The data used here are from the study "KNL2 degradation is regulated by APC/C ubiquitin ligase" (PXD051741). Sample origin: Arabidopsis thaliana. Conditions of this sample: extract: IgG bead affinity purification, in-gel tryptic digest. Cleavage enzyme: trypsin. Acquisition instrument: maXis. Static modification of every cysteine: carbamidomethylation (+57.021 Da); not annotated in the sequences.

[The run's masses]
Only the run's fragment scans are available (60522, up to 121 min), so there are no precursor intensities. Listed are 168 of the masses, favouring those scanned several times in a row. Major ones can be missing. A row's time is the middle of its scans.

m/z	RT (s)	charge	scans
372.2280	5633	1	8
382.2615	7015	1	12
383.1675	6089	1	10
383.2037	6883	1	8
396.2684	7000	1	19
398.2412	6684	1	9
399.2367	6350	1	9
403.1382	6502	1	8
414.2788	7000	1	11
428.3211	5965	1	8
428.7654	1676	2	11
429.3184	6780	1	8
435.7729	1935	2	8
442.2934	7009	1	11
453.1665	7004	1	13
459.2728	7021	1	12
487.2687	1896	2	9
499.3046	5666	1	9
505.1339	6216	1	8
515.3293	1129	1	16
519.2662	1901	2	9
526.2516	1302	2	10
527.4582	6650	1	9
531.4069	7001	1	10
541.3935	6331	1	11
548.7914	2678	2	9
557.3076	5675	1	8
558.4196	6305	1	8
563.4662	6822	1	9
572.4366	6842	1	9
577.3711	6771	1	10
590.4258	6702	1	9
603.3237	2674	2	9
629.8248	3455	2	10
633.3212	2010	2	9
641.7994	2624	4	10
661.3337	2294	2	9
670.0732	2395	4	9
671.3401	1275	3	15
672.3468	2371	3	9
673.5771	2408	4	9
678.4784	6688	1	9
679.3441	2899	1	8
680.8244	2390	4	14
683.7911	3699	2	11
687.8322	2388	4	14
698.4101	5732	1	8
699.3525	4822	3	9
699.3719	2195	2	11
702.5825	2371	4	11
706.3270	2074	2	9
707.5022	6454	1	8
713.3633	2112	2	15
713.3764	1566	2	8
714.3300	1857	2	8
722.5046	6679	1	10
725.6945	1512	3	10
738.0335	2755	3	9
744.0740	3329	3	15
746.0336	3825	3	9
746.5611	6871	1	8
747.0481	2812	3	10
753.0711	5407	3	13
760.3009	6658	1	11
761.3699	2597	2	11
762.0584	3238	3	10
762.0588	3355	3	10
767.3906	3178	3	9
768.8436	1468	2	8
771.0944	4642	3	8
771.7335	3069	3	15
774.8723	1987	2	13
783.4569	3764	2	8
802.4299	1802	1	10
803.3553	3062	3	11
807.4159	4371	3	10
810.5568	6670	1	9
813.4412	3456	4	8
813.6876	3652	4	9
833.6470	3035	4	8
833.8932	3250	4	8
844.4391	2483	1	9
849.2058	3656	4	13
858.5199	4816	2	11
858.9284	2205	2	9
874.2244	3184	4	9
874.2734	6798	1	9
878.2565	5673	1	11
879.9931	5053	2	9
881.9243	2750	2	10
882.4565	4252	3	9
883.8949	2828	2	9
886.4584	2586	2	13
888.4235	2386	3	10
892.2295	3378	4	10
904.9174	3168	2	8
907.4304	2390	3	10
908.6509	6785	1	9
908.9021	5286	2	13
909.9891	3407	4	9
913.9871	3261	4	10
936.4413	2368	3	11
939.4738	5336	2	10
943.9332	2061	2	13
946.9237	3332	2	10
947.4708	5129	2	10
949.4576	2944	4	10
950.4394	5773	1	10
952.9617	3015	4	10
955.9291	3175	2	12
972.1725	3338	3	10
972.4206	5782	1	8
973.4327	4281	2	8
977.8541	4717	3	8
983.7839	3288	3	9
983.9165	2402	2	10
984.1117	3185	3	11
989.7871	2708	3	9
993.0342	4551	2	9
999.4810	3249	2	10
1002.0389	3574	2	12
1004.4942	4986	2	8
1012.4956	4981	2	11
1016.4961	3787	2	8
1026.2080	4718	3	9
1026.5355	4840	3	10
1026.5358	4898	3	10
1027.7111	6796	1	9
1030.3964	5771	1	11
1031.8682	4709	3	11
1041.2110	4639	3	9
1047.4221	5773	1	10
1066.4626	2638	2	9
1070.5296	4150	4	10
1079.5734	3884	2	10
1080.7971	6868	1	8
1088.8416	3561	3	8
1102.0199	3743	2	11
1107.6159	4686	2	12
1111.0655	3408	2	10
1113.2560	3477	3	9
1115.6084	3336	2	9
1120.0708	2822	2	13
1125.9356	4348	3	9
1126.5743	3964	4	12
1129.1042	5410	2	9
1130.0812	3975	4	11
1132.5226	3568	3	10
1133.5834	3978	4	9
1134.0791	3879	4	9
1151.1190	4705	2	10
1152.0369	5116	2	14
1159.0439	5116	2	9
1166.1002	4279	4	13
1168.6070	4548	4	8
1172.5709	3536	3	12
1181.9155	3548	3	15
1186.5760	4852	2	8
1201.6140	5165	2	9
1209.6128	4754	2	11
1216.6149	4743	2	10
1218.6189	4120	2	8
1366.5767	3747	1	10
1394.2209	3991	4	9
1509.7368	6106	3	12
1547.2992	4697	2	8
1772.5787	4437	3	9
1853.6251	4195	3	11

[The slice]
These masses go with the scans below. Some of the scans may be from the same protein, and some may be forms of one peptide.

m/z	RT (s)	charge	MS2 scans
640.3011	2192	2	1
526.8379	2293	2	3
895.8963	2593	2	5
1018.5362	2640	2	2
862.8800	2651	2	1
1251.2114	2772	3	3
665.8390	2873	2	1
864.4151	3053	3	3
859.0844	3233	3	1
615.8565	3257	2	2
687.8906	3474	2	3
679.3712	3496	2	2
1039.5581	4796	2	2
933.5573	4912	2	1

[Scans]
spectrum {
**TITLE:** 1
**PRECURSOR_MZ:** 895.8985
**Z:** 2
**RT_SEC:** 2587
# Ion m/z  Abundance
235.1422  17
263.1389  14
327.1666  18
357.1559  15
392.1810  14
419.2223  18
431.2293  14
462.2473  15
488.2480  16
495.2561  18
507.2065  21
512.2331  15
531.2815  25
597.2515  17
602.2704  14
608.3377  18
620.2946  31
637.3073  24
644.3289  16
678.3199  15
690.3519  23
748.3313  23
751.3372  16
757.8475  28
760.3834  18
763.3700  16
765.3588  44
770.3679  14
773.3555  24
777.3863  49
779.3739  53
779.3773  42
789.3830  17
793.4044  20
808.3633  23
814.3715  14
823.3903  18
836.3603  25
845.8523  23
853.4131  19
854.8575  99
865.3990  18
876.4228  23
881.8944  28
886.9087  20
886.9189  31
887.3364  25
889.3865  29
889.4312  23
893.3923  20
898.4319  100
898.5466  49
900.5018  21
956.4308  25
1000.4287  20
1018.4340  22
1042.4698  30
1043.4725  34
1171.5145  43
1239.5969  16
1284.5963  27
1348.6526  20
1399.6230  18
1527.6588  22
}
Candidate: YVEDLESGFSSDVESK (0.99)
Protein: Protein CASP (CASP, Q9LS42)
Interpreted peaks:
235.1422	a2
263.1389	b2
392.1810	b3
507.2065	b4
620.2946	b5
751.3372	y7
814.3715	y15²⁺
836.3603	b7
865.3990	a8
886.9087	prec-H2O²⁺
893.3923	b8
1042.4698	y10
1043.4725	y10+i
1171.5145	y11
1284.5963	y12
1399.6230	y13

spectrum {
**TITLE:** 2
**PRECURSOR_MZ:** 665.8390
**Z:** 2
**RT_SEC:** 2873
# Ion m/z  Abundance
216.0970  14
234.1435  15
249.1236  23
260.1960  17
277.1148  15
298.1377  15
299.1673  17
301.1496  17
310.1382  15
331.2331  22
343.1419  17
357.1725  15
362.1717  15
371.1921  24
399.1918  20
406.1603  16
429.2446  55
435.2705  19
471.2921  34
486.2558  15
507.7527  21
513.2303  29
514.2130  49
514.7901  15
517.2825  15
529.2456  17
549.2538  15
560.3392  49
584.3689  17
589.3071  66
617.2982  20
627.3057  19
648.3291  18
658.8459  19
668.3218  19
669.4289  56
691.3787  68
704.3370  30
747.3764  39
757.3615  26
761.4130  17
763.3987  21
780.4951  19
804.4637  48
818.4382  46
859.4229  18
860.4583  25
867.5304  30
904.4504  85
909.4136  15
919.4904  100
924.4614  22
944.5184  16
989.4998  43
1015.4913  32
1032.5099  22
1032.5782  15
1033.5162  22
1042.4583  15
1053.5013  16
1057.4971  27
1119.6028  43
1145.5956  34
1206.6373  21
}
Candidate: GQIQSIDWLDR (0.99)
Protein: Phosphatidylinositol 3-kinase VPS34 (VPS34, P42339)
Interpreted peaks:
299.1673	b3
507.7527	y8-H2O²⁺
589.3071	y4
704.3370	y5
904.4504	y7
1015.4913	y8-NH3
1032.5099	y8
1033.5162	y8+i
1145.5956	y9
Likely co-fragmented peptide: FEELNM[+15.9949]DLFR, 2+, precursor 665.31. Ions: b3 406.1603, y3 435.2705, y7 924.4614, y8 1053.5013

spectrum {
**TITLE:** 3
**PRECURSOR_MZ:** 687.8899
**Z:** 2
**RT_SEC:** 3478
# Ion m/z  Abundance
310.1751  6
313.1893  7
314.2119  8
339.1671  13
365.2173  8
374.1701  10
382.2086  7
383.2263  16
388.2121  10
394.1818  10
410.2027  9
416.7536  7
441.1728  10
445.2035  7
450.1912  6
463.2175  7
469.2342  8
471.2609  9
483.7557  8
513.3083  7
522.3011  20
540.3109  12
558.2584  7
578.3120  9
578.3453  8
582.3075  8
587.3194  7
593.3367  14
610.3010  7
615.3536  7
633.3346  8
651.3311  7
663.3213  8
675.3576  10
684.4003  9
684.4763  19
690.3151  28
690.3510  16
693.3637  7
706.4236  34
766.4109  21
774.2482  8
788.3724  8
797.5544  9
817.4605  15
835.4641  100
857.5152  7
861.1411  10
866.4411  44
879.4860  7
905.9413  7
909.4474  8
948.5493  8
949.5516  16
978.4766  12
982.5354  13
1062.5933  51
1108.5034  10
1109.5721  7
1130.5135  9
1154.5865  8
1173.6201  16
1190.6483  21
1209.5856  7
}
Candidate: ALQNIELASFLR (0.99)
Protein: Phosphatidylinositol 3-kinase VPS34 (VPS34, P42339)
Interpreted peaks:
313.1893	b3
410.2027	b4-NH3
522.3011	y4
540.3109	b5
587.3194	y10-NH3²⁺
593.3367	y5
706.4236	y6
817.4605	y7-H2O
835.4641	y7
948.5493	y8
1062.5933	y9
1173.6201	y10-NH3
1190.6483	y10

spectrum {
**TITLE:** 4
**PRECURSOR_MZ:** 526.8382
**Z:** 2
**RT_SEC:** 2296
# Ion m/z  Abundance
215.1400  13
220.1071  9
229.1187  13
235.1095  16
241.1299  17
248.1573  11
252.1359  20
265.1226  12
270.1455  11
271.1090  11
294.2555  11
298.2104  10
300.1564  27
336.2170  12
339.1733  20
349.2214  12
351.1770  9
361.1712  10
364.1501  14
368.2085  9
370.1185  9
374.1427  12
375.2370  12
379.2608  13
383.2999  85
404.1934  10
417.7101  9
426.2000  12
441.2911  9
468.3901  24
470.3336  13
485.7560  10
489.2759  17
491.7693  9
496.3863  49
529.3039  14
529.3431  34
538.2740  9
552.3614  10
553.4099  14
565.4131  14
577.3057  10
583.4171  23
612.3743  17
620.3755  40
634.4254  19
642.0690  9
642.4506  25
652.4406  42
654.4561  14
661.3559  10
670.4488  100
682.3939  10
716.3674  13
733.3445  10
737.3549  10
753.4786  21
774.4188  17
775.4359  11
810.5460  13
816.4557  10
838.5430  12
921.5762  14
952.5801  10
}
Candidate: LVSAIILAGVP (0.60) or other (0.40)
Protein: Uncharacterized protein AT4g04390 (T19B17.11, Q9XE96), if the peptide is right
Interpreted peaks:
215.1400	y2
753.4786	y8
810.5460	a9
838.5430	b9
921.5762	y10-H2O

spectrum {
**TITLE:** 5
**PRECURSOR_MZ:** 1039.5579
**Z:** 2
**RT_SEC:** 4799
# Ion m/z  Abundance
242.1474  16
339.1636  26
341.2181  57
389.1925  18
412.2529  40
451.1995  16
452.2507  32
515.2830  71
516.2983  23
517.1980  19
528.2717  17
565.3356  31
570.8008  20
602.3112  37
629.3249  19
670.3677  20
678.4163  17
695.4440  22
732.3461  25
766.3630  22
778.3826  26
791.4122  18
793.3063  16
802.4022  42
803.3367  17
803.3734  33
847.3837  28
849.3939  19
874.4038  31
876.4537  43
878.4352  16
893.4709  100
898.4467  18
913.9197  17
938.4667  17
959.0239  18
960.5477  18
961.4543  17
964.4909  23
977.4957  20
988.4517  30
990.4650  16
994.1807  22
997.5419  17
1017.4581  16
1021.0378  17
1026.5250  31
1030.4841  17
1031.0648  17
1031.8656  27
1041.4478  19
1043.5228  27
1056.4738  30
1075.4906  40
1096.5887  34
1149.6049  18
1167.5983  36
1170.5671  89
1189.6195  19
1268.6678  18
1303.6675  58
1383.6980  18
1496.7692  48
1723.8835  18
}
Candidate: QLLGGLLSELTYFEEPIR (0.90)
Protein: Phosphatidylinositol 3-kinase VPS34 (VPS34, P42339)
Interpreted peaks:
242.1474	b2
412.2529	b4
452.2507	b5-NH3
565.3356	b6-NH3
678.4163	b7-NH3
695.4440	b7
1149.6049	y9-H2O
1167.5983	y9
1496.7692	y12
1723.8835	y15

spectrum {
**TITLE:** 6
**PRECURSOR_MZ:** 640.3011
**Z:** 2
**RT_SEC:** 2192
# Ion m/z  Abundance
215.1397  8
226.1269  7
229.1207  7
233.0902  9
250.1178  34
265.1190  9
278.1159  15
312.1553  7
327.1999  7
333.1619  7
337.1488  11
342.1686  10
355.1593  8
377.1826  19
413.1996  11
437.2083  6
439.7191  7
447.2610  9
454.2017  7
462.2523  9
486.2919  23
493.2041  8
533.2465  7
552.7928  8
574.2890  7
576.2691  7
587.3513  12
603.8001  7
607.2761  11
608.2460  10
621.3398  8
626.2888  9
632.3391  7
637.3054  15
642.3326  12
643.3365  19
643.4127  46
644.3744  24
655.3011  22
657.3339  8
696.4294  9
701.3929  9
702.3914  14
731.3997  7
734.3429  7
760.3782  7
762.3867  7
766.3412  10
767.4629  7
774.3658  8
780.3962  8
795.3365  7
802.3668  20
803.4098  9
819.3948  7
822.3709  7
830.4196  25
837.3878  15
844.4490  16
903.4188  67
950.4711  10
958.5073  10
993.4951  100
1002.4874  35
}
Candidate: NYVTFTYSER (0.90)
Protein: Vacuolar-sorting protein BRO1 (BRO1, F4HXZ1)
Interpreted peaks:
250.1178	a2
278.1159	b2
377.1826	b3
607.2761	b5-H2O
637.3054	y5-H2O
655.3011	y5
802.3668	y6
903.4188	y7
1002.4874	y8

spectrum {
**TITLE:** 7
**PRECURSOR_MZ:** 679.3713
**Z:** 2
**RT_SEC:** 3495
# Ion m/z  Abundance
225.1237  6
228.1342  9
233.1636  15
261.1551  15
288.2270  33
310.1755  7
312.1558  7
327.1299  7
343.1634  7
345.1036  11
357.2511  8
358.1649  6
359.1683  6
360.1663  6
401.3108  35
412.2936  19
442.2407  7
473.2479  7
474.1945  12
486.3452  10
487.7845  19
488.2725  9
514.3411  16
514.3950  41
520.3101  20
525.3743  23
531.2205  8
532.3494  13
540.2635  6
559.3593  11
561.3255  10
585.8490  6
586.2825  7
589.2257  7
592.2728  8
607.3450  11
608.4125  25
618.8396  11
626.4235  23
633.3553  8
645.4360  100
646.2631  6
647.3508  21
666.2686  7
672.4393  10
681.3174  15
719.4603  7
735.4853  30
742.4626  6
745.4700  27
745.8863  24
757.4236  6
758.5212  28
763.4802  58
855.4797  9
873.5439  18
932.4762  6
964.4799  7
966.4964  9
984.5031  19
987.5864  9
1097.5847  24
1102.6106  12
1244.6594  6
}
Candidate: IFLETFSPLYK (0.90)
Protein: General transcription and DNA repair factor IIH helicase/translocase subunit XPB1 (XPB1, Q38861) (or a close relative)
Interpreted peaks:
233.1636	a2
261.1551	b2
310.1755	y2
520.3101	y4
607.3450	y5
966.4964	y8-H2O
984.5031	y8
1097.5847	y9
1244.6594	y10

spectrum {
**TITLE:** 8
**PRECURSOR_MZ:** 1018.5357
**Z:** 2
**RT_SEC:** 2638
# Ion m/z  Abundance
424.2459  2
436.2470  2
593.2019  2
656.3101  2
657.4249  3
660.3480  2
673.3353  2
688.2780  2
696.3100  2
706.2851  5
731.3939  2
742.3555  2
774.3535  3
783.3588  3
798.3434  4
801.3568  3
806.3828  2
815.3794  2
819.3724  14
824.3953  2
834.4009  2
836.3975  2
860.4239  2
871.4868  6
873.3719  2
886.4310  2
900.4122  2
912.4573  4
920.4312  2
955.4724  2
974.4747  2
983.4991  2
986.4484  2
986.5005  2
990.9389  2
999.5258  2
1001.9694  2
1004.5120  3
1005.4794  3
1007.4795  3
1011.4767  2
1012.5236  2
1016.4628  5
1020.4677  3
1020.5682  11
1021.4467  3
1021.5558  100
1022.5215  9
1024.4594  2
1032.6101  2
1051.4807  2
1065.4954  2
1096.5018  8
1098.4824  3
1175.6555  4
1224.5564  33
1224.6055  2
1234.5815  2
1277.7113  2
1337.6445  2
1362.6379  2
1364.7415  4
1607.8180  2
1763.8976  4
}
Candidate: VLSQNMSTGSTSSVLQVAVK (0.90)
Protein: Beta-adaptin-like protein C (BETAC-AD, O81742)
Interpreted peaks:
656.3101	b6-NH3
657.4249	y6
673.3353	b6
742.3555	b7-H2O
860.4239	y17-NH3²⁺
900.4122	b9-H2O
912.4573	y18²⁺
1175.6555	y12

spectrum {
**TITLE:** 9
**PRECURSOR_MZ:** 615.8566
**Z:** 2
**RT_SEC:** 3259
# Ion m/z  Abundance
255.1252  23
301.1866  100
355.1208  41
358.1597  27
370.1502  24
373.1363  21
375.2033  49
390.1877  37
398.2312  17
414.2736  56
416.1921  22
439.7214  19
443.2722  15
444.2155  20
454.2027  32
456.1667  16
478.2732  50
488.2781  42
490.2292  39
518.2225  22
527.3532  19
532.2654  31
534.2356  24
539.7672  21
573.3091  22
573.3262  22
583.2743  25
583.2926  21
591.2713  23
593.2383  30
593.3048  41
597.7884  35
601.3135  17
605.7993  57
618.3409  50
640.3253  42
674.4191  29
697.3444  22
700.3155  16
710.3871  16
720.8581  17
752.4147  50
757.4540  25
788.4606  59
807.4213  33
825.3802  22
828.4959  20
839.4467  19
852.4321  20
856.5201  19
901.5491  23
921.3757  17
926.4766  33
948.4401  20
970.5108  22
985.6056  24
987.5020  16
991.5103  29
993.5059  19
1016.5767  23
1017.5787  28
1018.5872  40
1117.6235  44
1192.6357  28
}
Candidate: ITDLNFLIGPK (0.99)
Protein: General transcription and DNA repair factor IIH helicase/translocase subunit XPB1 (XPB1, Q38861) (or a close relative)
Interpreted peaks:
301.1866	y3
414.2736	y4
527.3532	y5
674.4191	y6
788.4606	y7
901.5491	y8
1016.5767	y9
1017.5787	y9+i
1117.6235	y10

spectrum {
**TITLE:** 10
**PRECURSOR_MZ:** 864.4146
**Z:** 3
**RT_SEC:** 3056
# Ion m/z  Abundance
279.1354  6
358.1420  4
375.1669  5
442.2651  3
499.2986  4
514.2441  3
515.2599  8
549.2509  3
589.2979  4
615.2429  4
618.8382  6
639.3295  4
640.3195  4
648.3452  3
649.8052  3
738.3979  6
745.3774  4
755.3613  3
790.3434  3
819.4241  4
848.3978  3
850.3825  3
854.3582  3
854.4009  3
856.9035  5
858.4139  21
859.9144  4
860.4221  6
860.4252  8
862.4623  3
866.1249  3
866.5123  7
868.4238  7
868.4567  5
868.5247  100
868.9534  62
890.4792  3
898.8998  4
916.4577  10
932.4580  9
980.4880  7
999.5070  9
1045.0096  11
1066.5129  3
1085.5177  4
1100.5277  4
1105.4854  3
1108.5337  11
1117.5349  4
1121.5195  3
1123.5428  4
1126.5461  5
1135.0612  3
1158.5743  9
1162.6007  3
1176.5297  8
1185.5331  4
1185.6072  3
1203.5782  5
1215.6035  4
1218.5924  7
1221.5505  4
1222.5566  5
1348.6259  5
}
Candidate: QM[+15.9949]VQEGALTALASVADSSQEHFQK (0.90)
Protein: Emb2734 (AXX17_At5g19740, A0A178UQ41)
Interpreted peaks:
358.1420	b3-NH3
375.1669	b3
615.2429	b5-NH3
858.4139	prec-H2O³⁺
859.9144	y16²⁺
860.4221	y16²⁺+i
916.4577	y17²⁺
980.4880	y19²⁺
1045.0096	y20²⁺
1100.5277	y21-NH3²⁺
1105.4854	y9
1158.5743	b11
1176.5297	y10

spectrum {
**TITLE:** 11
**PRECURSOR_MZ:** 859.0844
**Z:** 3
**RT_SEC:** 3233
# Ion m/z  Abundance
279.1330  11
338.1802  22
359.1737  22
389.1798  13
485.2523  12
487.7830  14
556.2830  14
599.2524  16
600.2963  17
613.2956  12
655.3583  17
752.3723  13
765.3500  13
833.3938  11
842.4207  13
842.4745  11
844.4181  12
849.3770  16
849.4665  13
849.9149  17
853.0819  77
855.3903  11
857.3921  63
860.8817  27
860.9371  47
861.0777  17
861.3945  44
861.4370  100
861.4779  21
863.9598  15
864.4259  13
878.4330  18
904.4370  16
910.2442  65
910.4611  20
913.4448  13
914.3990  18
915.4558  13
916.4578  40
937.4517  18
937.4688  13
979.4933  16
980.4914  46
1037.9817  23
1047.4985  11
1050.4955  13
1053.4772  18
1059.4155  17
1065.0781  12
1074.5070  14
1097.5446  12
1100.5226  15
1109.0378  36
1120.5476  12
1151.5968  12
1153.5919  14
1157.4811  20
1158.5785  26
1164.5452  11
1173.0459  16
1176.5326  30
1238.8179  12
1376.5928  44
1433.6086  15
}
Compared with scan 10, this peptide measures about 15.99 Da lighter. Recurring here: that scan's y10, y17²⁺ and y19²⁺. Shifted by that mass: that scan's b3 to 359.1737.
Candidate: QMVQEGALTALASVADSSQEHFQK (0.60) or other (0.40)
Protein: Emb2734 (AXX17_At5g19740, A0A178UQ41), if the peptide is right
Interpreted peaks:
359.1737	b3
599.2524	b5-NH3
765.3500	y14-NH3²⁺
853.0819	prec-H2O³⁺
916.4578	y17²⁺
980.4914	y19²⁺
1100.5226	y21-NH3²⁺
1109.0378	y21²⁺
1158.5785	y22²⁺
1176.5326	y10

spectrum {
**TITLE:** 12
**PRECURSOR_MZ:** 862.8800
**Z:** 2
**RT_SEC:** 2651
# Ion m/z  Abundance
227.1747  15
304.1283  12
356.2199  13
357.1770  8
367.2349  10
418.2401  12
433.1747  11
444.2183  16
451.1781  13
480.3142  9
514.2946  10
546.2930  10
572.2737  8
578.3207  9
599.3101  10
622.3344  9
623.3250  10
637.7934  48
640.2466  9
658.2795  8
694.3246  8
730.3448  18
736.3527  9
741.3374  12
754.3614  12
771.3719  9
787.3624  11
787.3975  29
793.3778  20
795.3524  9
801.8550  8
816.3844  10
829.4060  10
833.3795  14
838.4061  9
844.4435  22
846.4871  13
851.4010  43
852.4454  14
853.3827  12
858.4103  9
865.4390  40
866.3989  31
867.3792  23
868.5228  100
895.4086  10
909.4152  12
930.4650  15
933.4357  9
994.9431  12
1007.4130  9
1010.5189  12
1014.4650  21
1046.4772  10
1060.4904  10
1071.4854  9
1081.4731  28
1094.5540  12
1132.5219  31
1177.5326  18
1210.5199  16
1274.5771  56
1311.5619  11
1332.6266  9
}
Candidate: FSSEPYYGGDGFSVGR (0.90)
Protein: General transcription and DNA repair factor IIH helicase/translocase subunit XPB1 (XPB1, Q38861)
Interpreted peaks:
304.1283	b3-H2O
418.2401	y4
433.1747	b4-H2O
451.1781	b4
622.3344	y6
637.7934	y12²⁺
833.3795	y9-H2O
851.4010	y9
1014.4650	y10
1177.5326	y11
1274.5771	y12

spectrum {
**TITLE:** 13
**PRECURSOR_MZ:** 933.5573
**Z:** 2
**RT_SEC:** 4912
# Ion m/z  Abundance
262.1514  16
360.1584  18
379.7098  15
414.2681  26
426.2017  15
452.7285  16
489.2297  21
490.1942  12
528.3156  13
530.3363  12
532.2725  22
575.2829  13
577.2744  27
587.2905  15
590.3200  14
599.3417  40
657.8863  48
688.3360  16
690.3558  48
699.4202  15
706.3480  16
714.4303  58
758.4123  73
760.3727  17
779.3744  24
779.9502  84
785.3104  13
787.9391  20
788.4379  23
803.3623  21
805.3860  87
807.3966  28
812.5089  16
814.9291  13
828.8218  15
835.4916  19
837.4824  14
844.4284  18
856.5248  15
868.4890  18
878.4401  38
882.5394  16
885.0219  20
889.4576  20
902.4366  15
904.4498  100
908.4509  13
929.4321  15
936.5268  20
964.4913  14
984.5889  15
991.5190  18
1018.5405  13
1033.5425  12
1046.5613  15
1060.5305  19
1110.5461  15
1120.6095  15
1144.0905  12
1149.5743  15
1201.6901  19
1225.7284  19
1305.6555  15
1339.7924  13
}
Candidate: GIPFLIELTAIVGQPGLK (0.90)
Protein: Beta-adaptin-like protein C (BETAC-AD, O81742)
Interpreted peaks:
414.2681	y4
528.3156	b5
599.3417	y6
882.5394	y9
984.5889	b9
1225.7284	y12

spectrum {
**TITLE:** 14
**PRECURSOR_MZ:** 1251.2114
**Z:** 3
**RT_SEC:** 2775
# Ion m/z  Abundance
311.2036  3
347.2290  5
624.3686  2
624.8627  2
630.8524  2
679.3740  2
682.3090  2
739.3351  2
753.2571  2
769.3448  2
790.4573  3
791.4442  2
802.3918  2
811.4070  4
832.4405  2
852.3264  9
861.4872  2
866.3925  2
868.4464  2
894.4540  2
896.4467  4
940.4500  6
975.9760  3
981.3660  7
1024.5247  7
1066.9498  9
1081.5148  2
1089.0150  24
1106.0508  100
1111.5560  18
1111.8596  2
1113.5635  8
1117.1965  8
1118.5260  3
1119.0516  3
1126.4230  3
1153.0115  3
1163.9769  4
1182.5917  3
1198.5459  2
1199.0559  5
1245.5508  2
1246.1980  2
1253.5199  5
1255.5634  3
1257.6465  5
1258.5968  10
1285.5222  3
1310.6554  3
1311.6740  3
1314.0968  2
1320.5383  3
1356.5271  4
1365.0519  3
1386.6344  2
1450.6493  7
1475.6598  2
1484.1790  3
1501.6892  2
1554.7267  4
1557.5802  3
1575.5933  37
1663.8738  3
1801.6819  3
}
Candidate: TEDEDYVEGSETGYPEASGNPVDGAASPSATTGYVTK (0.90)
Protein: Beta-adaptin-like protein C (BETAC-AD, O81742)
Interpreted peaks:
347.2290	y3
753.2571	b6
802.3918	y17-H2O²⁺
811.4070	y17²⁺
852.3264	b7
940.4500	y20²⁺
975.9760	y21²⁺
981.3660	b8
1024.5247	y10
1089.0150	y23²⁺
1111.5560	y11
1182.5917	y12
1199.0559	y25²⁺
1245.5508	prec-NH3³⁺
1310.6554	y14
1314.0968	y27²⁺
1450.6493	y30²⁺
1557.5802	b14-H2O
1575.5933	b14
1801.6819	b16

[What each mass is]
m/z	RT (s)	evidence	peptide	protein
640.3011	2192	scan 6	NYVTFTYSER	BRO1
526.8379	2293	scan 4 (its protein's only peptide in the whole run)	LVSAIILAGVP (uncertain)	T19B17.11, if the peptide is right (rests on one peptide)
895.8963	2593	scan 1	YVEDLESGFSSDVESK	CASP
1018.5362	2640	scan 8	VLSQNMSTGSTSSVLQVAVK	BETAC-AD
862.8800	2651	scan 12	FSSEPYYGGDGFSVGR	XPB1
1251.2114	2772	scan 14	TEDEDYVEGSETGYPEASGNPVDGAASPSATTGYVTK	BETAC-AD
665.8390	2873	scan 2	GQIQSIDWLDR	VPS34
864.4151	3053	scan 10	QM[+15.9949]VQEGALTALASVADSSQEHFQK	Emb2734 (A0A178UQ41)
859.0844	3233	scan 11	QMVQEGALTALASVADSSQEHFQK (uncertain)	Emb2734 (A0A178UQ41), if the peptide is right
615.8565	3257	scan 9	ITDLNFLIGPK	XPB1 (or a close relative)
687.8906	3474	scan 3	ALQNIELASFLR	VPS34
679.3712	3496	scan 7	IFLETFSPLYK	XPB1 (or a close relative)
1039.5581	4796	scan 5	QLLGGLLSELTYFEEPIR	VPS34
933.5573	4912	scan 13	GIPFLIELTAIVGQPGLK	BETAC-AD

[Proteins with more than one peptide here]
- Scans 2, 3 and 5: 3 peptides of Phosphatidylinositol 3-kinase VPS34 (VPS34, P42339). These scans cover residues 177-187, 412-423 and 502-519 of its 814 residues.
- Scans 7, 9 and 12: 3 peptides of General transcription and DNA repair factor IIH helicase/translocase subunit XPB1 (XPB1, Q38861). These scans cover residues 74-84, 189-204 and 444-454 of its 767 residues. 2 of the peptides could also come from a close relative.
- Scans 8, 13 and 14: 3 peptides of Beta-adaptin-like protein C (BETAC-AD, O81742). These scans cover residues 593-629, 743-762 and 852-869 of its 893 residues.